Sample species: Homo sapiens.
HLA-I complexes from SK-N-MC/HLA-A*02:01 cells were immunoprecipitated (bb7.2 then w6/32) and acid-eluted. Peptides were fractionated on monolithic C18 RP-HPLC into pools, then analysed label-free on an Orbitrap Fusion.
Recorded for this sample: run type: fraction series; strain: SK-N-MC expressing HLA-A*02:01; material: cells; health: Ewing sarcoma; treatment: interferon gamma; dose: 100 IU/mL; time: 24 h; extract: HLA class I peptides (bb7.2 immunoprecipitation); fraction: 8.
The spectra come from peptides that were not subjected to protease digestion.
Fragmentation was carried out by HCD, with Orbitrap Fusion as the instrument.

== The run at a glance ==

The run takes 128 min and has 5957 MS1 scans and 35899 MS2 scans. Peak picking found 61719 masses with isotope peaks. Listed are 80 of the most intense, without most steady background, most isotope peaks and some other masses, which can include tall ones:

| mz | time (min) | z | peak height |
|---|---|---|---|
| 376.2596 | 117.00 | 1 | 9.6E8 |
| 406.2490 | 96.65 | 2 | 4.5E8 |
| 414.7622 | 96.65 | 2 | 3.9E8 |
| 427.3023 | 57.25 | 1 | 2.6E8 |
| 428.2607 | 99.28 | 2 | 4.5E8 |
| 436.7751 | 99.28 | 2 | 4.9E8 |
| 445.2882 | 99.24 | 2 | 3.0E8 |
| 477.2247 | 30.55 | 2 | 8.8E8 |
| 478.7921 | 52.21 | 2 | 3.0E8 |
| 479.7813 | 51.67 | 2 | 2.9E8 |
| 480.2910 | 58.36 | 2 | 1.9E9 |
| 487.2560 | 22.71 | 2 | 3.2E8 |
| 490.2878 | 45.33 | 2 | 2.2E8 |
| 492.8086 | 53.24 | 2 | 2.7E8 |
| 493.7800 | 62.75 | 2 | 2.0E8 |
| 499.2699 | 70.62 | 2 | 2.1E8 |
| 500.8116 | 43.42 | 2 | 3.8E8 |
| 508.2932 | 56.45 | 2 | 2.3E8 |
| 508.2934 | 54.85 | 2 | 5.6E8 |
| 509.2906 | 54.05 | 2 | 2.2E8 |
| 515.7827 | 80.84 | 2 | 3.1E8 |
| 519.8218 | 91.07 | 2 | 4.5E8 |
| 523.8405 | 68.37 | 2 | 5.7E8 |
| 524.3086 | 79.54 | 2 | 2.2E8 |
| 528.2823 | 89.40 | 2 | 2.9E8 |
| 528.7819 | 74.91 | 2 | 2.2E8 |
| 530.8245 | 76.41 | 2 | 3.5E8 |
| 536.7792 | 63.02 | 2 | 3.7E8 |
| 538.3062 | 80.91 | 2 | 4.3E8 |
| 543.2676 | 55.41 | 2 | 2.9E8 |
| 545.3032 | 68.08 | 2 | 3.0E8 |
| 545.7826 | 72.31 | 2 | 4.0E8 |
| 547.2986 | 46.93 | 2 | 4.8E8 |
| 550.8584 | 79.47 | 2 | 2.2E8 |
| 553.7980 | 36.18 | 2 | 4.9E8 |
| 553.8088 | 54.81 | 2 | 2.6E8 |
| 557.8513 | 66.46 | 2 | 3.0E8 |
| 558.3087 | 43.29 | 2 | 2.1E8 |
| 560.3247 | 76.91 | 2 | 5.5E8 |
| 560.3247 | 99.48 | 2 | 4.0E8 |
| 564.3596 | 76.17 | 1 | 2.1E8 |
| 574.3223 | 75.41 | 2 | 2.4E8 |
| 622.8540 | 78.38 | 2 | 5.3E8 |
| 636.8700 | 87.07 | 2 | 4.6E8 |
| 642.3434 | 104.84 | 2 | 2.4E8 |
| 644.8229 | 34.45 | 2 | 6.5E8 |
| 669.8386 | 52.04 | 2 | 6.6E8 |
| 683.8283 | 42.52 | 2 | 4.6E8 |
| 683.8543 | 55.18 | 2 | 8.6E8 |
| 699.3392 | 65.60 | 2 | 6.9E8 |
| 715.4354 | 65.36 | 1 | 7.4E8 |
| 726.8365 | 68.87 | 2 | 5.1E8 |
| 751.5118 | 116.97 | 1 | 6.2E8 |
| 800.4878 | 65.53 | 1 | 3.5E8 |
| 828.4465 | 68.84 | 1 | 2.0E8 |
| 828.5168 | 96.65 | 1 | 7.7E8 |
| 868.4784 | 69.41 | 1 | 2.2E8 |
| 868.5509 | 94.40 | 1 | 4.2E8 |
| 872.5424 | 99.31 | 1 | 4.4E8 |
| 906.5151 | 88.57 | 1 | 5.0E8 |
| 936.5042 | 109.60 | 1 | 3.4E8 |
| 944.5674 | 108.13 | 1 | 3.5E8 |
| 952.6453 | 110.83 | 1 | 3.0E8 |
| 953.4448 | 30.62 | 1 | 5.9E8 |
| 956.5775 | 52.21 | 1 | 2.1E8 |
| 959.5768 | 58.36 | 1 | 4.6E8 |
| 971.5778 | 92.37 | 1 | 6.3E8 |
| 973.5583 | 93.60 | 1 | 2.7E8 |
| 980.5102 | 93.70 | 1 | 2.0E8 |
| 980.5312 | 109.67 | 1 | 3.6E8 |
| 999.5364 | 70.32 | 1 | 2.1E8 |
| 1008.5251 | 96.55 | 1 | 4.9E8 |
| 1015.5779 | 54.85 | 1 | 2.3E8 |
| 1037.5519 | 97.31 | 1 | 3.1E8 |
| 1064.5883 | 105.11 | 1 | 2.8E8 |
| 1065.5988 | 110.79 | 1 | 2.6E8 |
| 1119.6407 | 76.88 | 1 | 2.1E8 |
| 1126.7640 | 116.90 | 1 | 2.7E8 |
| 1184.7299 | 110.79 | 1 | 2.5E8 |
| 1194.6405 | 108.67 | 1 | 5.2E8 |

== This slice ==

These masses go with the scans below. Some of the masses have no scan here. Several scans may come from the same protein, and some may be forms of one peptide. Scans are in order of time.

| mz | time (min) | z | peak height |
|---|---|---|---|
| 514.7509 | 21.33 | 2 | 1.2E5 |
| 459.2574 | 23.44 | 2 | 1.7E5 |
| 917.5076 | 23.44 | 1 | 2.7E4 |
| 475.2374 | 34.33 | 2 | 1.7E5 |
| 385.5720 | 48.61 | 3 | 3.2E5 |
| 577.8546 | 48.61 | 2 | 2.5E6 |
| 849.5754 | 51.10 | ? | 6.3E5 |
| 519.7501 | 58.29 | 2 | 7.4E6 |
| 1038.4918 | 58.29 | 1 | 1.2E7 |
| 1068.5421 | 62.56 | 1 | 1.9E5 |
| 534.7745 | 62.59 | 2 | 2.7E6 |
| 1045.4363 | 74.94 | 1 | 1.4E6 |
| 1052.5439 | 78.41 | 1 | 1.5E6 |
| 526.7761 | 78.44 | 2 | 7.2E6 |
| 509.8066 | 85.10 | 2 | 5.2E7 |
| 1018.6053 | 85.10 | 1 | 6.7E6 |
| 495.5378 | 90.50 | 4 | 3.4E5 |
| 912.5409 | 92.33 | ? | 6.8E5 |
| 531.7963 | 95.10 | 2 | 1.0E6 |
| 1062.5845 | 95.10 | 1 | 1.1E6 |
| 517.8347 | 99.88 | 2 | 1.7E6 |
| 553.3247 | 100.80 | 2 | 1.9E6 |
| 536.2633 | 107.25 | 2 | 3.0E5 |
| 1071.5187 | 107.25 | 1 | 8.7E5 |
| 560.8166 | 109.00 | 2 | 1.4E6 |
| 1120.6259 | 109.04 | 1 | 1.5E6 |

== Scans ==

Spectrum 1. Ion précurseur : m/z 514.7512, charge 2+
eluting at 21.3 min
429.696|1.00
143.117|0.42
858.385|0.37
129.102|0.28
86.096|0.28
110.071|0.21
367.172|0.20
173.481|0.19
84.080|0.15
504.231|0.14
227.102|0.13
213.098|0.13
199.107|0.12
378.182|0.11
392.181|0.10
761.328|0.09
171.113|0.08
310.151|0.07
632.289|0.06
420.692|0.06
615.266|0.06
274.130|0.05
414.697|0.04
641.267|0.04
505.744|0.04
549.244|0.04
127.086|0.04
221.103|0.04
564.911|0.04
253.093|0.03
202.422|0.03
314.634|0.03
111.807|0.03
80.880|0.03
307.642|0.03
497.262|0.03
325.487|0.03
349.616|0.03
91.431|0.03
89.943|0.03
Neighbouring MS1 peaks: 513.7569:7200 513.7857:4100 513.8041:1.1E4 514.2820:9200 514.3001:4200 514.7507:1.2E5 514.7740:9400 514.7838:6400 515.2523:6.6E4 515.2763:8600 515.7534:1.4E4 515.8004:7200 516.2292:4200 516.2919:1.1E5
Ranked matches:
#1 GLPEQHGPHG [99%]
Protein: Zinc finger protein ZIC 2 (ZIC2, O95409)
Marked peaks: 86.096 imm(L/I); 110.071 imm(H); 143.117 a2; 171.113 b2; 199.107 int PE-CO; 213.098 y2; 227.102 int PE; 310.151 y3; 367.172 y4; 420.692 y8-H2O++; 429.696 y8++; 504.231 y5; 505.744 precursor-H2O++; 549.244 int PEQHG; 615.266 y6-NH3; 632.289 y6; 761.328 y7; 858.385 y8

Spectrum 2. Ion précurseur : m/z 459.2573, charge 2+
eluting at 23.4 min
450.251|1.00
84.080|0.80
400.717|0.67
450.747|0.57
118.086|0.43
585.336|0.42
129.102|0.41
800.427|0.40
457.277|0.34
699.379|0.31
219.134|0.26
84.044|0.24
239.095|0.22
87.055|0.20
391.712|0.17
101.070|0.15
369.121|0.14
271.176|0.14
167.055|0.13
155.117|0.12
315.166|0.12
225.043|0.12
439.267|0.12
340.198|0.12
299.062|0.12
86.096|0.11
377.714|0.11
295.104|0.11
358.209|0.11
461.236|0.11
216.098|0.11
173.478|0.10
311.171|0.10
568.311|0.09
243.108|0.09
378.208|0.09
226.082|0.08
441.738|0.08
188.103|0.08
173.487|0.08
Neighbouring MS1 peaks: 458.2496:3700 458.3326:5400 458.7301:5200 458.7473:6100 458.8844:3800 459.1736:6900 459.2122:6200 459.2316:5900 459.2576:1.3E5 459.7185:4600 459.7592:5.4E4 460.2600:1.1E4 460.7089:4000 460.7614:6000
Ranked matches:
#1 KAASVQNTV [99%]
Protein: Sentrin-specific protease 7 (SENP7, Q9BQF6)
Marked peaks: 84.044 imm(Q-NH3); 84.080 imm(K-NH3); 87.055 imm(N); 101.070 imm(Q); 118.086 y1; 188.103 int NT-CO; 216.098 int NT; 219.134 y2; 243.108 int QN; 271.176 b3; 315.166 y3-H2O; 340.198 b4-H2O; 358.209 b4; 391.712 b8-H2O++; 400.717 b8++; 439.267 b5-H2O; 450.251 precursor-H2O++; 450.747 precursor-NH3++; 457.277 b5; 461.236 y4; 568.311 b6-NH3; 585.336 b6; 699.379 b7; 800.427 b8

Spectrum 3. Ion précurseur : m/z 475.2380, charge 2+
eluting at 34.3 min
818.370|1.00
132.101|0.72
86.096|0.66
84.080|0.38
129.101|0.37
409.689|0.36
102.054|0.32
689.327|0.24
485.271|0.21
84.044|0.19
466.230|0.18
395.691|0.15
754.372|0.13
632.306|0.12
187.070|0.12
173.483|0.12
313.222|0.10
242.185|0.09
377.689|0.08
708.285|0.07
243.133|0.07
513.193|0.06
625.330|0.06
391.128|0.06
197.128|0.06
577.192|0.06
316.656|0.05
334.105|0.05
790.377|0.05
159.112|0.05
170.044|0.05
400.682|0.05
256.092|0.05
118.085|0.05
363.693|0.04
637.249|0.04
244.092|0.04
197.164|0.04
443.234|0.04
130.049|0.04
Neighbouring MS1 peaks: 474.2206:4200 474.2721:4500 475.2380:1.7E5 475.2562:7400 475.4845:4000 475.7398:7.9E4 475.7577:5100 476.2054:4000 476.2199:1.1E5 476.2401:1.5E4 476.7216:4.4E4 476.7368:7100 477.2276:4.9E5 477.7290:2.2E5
Ranked matches:
#1 KLAGDM(ox)GEL [99%]
Protein: cAMP-dependent protein kinase inhibitor gamma (PKIG, Q9Y2B9)
Marked peaks: 84.044 imm(E-H2O); 84.080 imm(K-NH3); 86.096 imm(L/I); 102.054 imm(E); 132.101 y1; 187.070 int GE; 242.185 b2; 243.133 y2-H2O; 244.092 int AGD; 313.222 b3; 316.656 b6++; 334.105 int M(ox)GE; 391.128 int AGDM(ox); 400.682 b8-H2O++; 409.689 b8++; 443.234 precursor-CH4SO++; 466.230 precursor-H2O++; 485.271 b5; 625.330 b7-CH4SO; 632.306 b6; 637.249 y6; 689.327 b7; 708.285 y7; 754.372 b8-CH4SO; 790.377 a8; 818.370 b8

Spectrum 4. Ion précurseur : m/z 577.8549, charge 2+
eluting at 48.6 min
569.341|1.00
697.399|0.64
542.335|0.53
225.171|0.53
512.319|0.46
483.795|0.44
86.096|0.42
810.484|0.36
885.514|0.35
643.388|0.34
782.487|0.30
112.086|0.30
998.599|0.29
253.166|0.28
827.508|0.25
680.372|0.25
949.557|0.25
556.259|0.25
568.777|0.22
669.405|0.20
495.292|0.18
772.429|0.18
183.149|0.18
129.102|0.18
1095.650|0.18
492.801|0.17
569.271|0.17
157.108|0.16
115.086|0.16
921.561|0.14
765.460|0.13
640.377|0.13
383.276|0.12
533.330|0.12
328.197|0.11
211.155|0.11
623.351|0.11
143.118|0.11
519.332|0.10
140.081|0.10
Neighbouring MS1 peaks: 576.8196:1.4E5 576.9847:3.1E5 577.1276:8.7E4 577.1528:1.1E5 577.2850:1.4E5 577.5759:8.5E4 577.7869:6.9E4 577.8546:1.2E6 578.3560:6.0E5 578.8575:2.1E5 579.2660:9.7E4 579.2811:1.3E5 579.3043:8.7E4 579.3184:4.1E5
Ranked matches:
#1 RLLEQGIRVA [99%]
Protein: DNA polymerase delta catalytic subunit (POLD1, P28340)
Marked peaks: 86.096 imm(L/I); 112.086 imm(R-NH3); 253.166 b2-NH3; 328.197 y3-NH3; 383.276 b3; 483.795 b8++; 495.292 b4-NH3; 512.319 b4; 533.330 b9++; 569.341 precursor-NH3++; 623.351 b5-NH3; 640.377 b5; 643.388 y6; 669.405 a6; 680.372 b6-NH3; 697.399 b6; 772.429 y7; 782.487 a7; 810.484 b7; 885.514 y8; 949.557 b8-NH3; 998.599 y9

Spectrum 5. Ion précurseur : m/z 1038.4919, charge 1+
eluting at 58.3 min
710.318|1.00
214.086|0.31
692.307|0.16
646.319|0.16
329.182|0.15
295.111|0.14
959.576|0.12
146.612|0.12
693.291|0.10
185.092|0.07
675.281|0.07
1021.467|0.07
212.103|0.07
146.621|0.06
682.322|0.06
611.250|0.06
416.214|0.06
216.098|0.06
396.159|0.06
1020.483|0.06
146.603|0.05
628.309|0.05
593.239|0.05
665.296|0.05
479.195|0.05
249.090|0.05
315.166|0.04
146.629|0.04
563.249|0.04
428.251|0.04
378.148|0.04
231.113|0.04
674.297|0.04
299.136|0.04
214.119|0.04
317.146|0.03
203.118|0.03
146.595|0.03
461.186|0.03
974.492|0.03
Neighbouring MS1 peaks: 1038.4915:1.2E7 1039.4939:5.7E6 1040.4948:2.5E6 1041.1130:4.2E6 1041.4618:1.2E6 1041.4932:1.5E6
Ranked matches:
#1 FM(ox)TTNVPNV [99%]
Protein: Alpha-adducin (ADD1, P35611)
Marked peaks: 212.103 int PN; 214.119 y2-H2O; 216.098 int TN; 231.113 b2-CH4SO; 249.090 int M(ox)T; 295.111 b2; 299.136 int TTN-H2O; 315.166 int TNV; 317.146 int TTN; 329.182 y3; 396.159 b3; 416.214 int TTNV; 428.251 y4; 479.195 b4-H2O; 593.239 b5-H2O; 611.250 b5; 646.319 b6-CH4SO; 682.322 a6; 692.307 b6-H2O; 693.291 b6-NH3; 710.318 b6; 974.492 precursor-CH4SO; 1020.483 precursor-H2O; 1021.467 precursor-NH3

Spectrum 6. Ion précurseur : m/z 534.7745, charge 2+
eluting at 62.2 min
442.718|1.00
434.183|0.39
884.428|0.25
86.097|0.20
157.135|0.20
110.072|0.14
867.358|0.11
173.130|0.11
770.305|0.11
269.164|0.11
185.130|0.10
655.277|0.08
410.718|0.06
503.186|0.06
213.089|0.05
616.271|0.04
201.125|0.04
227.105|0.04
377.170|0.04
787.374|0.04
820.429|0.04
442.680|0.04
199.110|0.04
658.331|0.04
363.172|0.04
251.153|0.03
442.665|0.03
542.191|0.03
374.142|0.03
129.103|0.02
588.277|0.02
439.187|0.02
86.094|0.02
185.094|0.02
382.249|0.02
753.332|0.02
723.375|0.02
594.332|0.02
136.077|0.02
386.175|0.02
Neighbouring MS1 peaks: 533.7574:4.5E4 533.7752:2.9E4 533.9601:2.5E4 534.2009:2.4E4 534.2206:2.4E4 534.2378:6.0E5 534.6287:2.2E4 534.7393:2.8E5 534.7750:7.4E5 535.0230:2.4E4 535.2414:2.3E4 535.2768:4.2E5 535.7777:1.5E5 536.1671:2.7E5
Ranked matches:
#1 ALPEM(ox)EIHL [99%]
Protein: Heat shock protein 75 kDa, mitochondrial (TRAP1, Q12931)
Marked peaks: 86.097 imm(L/I); 110.072 imm(H); 157.135 a2; 185.130 b2; 199.110 int PE-CO; 227.105 int PE; 251.153 y2-H2O; 269.164 y2; 374.142 int PEM(ox); 382.249 y3; 410.718 y7-CH4SO++; 442.718 y7++; 503.186 int PEM(ox)E; 594.332 y5-CH4SO; 616.271 int PEM(ox)EI; 658.331 y5; 723.375 y6-CH4SO; 753.332 int PEM(ox)EIH; 787.374 y6; 820.429 y7-CH4SO; 884.428 y7

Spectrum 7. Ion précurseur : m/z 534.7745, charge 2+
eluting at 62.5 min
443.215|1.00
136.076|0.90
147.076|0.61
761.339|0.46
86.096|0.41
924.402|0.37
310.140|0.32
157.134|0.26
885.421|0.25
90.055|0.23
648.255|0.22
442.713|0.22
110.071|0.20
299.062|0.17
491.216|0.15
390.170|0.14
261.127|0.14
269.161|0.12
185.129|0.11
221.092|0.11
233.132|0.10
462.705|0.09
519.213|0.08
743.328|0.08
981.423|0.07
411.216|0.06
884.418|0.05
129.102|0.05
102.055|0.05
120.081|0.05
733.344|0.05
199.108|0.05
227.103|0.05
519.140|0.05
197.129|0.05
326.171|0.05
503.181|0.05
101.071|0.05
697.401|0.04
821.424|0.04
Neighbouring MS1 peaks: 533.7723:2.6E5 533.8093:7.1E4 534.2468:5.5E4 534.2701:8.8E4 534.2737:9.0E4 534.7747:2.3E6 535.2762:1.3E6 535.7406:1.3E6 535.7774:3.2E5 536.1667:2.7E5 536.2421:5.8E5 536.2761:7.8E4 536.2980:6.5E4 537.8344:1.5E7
Same precursor as scan 6 and at about the same time. Shared peaks include scan 6's b2, y2, y7 and y7++.
Ranked matches:
#1 ALPEM(ox)EIHL [90%]
Protein: Heat shock protein 75 kDa, mitochondrial (TRAP1, Q12931)
Marked peaks: 86.096 imm(L/I); 102.055 imm(E); 110.071 imm(H); 157.134 a2; 185.129 b2; 269.161 y2; 442.713 y7++; 884.418 y7
Another precursor seems to contribute: M(ox)LEEEIYGA/2 at m/z 535.74, with 90.055 y1; 147.076 y2; 261.127 b2; 310.140 y3; 390.170 b3; 519.213 b4; 648.255 b5; 761.339 b6; 924.402 b7; 981.423 b8

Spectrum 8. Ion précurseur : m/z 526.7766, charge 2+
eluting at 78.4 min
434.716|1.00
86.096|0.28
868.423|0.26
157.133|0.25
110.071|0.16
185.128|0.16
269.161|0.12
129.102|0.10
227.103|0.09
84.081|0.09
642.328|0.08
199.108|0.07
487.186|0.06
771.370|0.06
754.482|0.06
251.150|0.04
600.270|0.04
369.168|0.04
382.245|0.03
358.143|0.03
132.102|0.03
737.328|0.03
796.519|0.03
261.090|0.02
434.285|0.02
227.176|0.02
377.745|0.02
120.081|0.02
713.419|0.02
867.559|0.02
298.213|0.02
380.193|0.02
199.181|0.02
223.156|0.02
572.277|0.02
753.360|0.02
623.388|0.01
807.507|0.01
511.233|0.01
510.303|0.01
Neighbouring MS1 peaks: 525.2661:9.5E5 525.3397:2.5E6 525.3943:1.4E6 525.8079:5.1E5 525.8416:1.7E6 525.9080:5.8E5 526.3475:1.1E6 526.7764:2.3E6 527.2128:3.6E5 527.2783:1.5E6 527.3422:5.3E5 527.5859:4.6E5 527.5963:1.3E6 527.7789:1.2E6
Compared with scan 6, this peptide measures about 16.00 Da lighter. Recurring here: scan 6's b2, y2 and y3. Moved by the same mass, divided by the ion's charge: scan 6's y5 to 642.328, y6 to 771.370, y7 to 868.423, y7++ to 434.716.
Ranked matches:
#1 ALPEMEIHL [99%]
Protein: Heat shock protein 75 kDa, mitochondrial (TRAP1, Q12931)
Marked peaks: 86.096 imm(L/I); 110.071 imm(H); 132.102 y1; 157.133 a2; 185.128 b2; 199.108 int PE-CO; 227.103 int PE; 251.150 y2-H2O; 261.090 int EM; 269.161 y2; 358.143 int PEM; 380.193 int EIH; 382.245 y3; 434.716 y7++; 487.186 int PEME; 511.233 int MEIH; 600.270 int PEMEI; 642.328 y5; 737.328 int PEMEIH; 753.360 y6-H2O; 771.370 y6; 868.423 y7

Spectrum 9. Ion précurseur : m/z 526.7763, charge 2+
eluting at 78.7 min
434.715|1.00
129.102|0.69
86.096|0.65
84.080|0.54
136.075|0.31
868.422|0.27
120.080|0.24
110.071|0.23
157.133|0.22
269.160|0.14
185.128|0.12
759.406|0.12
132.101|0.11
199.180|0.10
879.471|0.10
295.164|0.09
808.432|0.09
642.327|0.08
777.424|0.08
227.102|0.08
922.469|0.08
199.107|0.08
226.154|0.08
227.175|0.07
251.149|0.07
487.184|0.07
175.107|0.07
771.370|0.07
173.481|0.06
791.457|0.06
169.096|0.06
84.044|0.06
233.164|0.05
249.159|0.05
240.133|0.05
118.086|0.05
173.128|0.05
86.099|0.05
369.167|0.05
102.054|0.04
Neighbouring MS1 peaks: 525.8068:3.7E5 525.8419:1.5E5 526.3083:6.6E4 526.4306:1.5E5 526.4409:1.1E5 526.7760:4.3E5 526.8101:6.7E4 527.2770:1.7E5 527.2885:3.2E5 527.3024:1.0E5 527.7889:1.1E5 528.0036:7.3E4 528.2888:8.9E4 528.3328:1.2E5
Same precursor as scan 8 and at about the same time. Recurring here: that scan's b2, y1, y2, y5, y6, y7 and y7++.
Ranked matches:
#1 ALPEMEIHL [99%]
Protein: Heat shock protein 75 kDa, mitochondrial (TRAP1, Q12931)
Marked peaks: 84.044 imm(E-H2O); 86.096 imm(L/I); 102.054 imm(E); 110.071 imm(H); 132.101 y1; 157.133 a2; 185.128 b2; 199.107 int PE-CO; 227.102 int PE; 251.149 y2-H2O; 269.160 y2; 434.715 y7++; 487.184 int PEME; 642.327 y5; 771.370 y6; 868.422 y7

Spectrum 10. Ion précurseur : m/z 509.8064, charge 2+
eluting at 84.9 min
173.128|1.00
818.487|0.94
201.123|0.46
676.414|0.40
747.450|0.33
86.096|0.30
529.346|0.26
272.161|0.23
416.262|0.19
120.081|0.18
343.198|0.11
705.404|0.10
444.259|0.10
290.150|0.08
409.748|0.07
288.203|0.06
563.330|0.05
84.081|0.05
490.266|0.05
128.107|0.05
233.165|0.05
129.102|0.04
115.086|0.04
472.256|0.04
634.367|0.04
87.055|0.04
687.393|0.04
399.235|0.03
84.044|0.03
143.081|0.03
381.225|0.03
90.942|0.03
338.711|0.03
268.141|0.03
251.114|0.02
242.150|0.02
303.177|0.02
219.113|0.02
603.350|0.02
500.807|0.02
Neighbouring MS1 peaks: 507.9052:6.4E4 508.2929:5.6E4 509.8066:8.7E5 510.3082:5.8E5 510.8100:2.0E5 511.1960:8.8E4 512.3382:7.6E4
Ranked matches:
#1 SIAAFIQRL [99%]
Protein: Large proline-rich protein BAG6 (BAG6, P46379)
Marked peaks: 84.044 imm(Q-NH3); 86.096 imm(L/I); 115.086 int AA-CO; 120.081 imm(F); 143.081 int AA; 173.128 a2; 201.123 b2; 219.113 int AF; 242.150 int IQ; 272.161 b3; 288.203 y2; 290.150 int AAF; 338.711 y5++; 343.198 b4; 399.235 y3-NH3; 409.748 y7++; 416.262 y3; 444.259 b8++; 472.256 b5-H2O; 490.266 b5; 529.346 y4; 603.350 b6; 676.414 y5; 747.450 y6; 818.487 y7

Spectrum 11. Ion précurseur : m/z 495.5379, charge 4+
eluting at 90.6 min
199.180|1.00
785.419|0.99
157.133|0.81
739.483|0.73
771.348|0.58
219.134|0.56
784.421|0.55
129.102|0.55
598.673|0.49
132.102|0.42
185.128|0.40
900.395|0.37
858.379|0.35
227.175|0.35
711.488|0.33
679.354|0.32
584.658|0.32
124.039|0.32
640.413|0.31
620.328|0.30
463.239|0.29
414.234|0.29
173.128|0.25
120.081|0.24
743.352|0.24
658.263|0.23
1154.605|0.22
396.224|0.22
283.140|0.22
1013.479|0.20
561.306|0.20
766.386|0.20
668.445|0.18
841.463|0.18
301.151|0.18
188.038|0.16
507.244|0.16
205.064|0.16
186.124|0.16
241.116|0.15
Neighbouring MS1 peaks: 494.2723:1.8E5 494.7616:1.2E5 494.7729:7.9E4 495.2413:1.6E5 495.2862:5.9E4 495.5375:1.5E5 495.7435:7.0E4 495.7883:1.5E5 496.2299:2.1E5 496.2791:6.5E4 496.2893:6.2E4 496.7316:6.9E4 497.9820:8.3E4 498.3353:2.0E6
Ranked matches: no confident match

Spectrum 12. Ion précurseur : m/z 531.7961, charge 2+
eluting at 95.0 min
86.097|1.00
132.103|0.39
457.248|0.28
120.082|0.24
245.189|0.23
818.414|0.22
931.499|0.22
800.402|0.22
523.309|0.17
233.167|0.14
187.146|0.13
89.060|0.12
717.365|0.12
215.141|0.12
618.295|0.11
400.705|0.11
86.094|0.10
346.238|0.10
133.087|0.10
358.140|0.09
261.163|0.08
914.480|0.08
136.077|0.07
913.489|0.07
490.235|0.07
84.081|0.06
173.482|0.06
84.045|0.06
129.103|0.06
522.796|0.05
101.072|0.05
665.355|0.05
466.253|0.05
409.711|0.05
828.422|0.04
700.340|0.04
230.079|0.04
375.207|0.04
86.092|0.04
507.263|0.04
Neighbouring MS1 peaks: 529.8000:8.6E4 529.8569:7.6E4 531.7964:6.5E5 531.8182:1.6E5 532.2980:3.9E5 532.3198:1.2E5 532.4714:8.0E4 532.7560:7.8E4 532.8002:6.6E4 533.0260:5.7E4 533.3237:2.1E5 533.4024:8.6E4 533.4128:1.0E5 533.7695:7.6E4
Ranked matches:
#1 FLNDQVTLL [99%]
Protein: Peroxisome proliferator-activated receptor delta (PPARD, Q03181)
Marked peaks: 84.045 imm(Q-NH3); 86.097 imm(L/I); 101.072 imm(Q); 120.082 imm(F); 132.103 y1; 187.146 int TL-CO; 215.141 int TL; 230.079 int ND; 233.167 a2; 245.189 y2; 261.163 b2; 346.238 y3; 358.140 int NDQ; 375.207 b3; 490.235 b4; 522.796 precursor-H2O++; 618.295 b5; 700.340 b6-NH3; 717.365 b6; 800.402 b7-H2O; 818.414 b7; 913.489 b8-H2O; 914.480 b8-NH3; 931.499 b8

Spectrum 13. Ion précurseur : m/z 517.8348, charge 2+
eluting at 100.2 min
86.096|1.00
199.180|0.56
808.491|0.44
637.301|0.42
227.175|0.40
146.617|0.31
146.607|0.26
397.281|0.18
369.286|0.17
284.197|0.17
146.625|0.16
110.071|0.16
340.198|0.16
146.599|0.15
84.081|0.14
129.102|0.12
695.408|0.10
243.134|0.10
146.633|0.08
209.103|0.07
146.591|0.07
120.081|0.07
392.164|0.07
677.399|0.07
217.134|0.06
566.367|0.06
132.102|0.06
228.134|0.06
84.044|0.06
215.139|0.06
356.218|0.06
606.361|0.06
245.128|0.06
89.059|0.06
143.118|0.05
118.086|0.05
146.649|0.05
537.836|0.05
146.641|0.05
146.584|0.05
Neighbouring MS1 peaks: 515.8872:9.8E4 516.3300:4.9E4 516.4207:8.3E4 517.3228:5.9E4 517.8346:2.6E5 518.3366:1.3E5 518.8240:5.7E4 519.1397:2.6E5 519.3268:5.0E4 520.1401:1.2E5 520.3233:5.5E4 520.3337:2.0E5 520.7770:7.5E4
Ranked matches:
#1 LILELIHAI [99%]
Protein: Nucleoporin NUP188 (NUP188, Q5SRE5)
Marked peaks: 84.044 imm(E-H2O); 86.096 imm(L/I); 110.071 imm(H); 132.102 y1; 199.180 a2; 209.103 int HA; 215.139 int LE-CO; 227.175 b2; 243.134 int LE; 340.198 y3; 356.218 int ILE; 566.367 y5; 677.399 y6-H2O; 695.408 y6; 808.491 y7

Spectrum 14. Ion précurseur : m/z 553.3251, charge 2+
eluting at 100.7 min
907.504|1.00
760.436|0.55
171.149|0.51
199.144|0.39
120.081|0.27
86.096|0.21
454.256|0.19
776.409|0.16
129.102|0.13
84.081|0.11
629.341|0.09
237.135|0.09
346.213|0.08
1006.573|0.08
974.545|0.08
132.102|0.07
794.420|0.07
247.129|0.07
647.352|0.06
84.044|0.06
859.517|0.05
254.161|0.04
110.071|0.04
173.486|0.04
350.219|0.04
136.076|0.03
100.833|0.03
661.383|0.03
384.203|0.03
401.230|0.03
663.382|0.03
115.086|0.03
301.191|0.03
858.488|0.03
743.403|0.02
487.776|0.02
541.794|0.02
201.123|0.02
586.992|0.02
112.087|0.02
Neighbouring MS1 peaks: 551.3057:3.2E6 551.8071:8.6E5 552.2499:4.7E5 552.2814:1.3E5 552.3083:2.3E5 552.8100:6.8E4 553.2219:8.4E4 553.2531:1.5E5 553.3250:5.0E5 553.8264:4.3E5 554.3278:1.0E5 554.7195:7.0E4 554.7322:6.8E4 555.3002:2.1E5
Ranked matches:
#1 VVFPRIFDL [99%]
Protein: Zinc finger homeobox protein 4 (ZFHX4, Q86UP3)
Marked peaks: 86.096 imm(L/I); 112.087 imm(R-NH3); 120.081 imm(F); 132.102 y1; 171.149 a2; 199.144 b2; 247.129 y2; 254.161 int PR; 346.213 b3; 401.230 int FPR; 454.256 y7++; 487.776 b8++; 629.341 int PRIFD; 663.382 y5; 743.403 y6-NH3; 760.436 y6; 859.517 b7; 907.504 y7; 974.545 b8; 1006.573 y8

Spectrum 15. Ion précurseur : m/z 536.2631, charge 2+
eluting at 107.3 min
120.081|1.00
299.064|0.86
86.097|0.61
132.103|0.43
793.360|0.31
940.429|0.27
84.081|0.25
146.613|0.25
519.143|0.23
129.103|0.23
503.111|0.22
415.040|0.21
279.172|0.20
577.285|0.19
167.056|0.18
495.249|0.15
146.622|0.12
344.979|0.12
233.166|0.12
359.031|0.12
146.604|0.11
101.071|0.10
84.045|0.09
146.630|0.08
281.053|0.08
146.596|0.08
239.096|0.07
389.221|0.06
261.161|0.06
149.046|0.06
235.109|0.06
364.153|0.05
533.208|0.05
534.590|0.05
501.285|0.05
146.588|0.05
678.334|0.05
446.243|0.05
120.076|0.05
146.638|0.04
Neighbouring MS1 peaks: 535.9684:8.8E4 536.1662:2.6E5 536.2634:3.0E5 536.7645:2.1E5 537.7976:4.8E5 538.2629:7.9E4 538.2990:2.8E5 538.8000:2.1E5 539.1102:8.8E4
Ranked matches:
#1 FLQGMTDFL [99%]
Protein: Large proline-rich protein BAG6 (BAG6, P46379)
Marked peaks: 84.045 imm(Q-NH3); 86.097 imm(L/I); 101.071 imm(Q); 120.081 imm(F); 132.103 y1; 233.166 a2; 261.161 b2; 279.172 y2; 364.153 int TDF; 389.221 b3; 446.243 b4; 495.249 y4; 577.285 b5; 678.334 b6; 793.360 b7; 940.429 b8

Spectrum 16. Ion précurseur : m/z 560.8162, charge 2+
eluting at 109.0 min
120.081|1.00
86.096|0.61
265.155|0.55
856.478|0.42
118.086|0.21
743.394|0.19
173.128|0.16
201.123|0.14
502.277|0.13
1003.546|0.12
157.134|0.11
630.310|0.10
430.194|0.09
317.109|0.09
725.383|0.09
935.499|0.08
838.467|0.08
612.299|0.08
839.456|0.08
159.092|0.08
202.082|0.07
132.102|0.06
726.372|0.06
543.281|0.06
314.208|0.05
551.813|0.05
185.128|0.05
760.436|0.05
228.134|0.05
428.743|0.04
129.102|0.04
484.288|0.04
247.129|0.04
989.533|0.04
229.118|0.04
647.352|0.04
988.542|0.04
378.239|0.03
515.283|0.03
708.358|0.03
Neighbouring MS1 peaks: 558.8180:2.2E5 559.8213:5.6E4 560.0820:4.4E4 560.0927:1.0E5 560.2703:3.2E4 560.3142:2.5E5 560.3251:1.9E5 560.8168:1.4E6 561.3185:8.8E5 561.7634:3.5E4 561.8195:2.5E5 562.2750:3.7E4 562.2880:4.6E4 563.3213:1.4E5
Ranked matches:
#1 SLINSDIIFV [99%]
Protein: Anoctamin-4 (ANO4, Q32M45)
Marked peaks: 86.096 imm(L/I); 118.086 y1; 120.081 imm(F); 173.128 a2; 201.123 b2; 202.082 int NS; 228.134 int IN; 229.118 int DI; 265.155 y2; 314.208 b3; 317.109 int NSD; 378.239 y3; 430.194 int INSD; 515.283 b5; 551.813 precursor-H2O++; 612.299 b6-H2O; 630.310 b6; 725.383 b7-H2O; 726.372 b7-NH3; 743.394 b7; 838.467 b8-H2O; 839.456 b8-NH3; 856.478 b8; 1003.546 b9

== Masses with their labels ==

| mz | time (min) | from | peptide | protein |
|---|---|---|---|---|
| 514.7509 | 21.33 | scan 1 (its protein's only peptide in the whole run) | GLPEQHGPHG | ZIC2 (rests on one peptide) |
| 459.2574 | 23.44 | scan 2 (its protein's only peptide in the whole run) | KAASVQNTV | SENP7 (rests on one peptide) |
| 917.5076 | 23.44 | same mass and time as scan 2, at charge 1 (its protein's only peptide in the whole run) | KAASVQNTV | SENP7 (rests on one peptide) |
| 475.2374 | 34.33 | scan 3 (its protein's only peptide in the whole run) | KLAGDM(ox)GEL | PKIG (rests on one peptide) |
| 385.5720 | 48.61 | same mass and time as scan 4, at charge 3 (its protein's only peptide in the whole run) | RLLEQGIRVA | POLD1 (rests on one peptide) |
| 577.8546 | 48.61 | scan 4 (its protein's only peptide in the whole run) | RLLEQGIRVA | POLD1 (rests on one peptide) |
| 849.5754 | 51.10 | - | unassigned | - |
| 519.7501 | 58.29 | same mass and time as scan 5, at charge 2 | FM(ox)TTNVPNV | ADD1 |
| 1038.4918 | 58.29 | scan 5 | FM(ox)TTNVPNV | ADD1 |
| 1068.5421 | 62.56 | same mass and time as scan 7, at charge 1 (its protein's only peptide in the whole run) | ALPEM(ox)EIHL | TRAP1 (rests on one peptide) |
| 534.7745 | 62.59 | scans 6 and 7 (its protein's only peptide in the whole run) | ALPEM(ox)EIHL | TRAP1 (rests on one peptide) |
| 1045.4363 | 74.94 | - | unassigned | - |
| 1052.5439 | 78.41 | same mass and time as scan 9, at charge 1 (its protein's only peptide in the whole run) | ALPEMEIHL | TRAP1 (rests on one peptide) |
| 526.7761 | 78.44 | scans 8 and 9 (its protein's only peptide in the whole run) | ALPEMEIHL | TRAP1 (rests on one peptide) |
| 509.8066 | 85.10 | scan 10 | SIAAFIQRL | BAG6 |
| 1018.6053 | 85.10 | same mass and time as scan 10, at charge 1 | SIAAFIQRL | BAG6 |
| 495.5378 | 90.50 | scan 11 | unassigned | - |
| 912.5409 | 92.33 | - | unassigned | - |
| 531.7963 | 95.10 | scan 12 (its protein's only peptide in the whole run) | FLNDQVTLL | PPARD (rests on one peptide) |
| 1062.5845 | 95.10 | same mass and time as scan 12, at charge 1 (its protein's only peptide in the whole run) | FLNDQVTLL | PPARD (rests on one peptide) |
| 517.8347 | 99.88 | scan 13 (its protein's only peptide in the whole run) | LILELIHAI | NUP188 (rests on one peptide) |
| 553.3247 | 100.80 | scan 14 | VVFPRIFDL | ZFHX4 |
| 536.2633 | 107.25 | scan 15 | FLQGMTDFL | BAG6 |
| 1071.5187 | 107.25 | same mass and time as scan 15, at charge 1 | FLQGMTDFL | BAG6 |
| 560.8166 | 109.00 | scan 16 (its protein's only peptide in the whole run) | SLINSDIIFV | ANO4 (rests on one peptide) |
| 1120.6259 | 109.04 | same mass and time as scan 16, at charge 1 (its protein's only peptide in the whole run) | SLINSDIIFV | ANO4 (rests on one peptide) |

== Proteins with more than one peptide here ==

- Scans 10 and 15: 2 peptides of Large proline-rich protein BAG6 (BAG6, P46379). These scans cover residues 642-650 and 725-733 of its 1132 residues.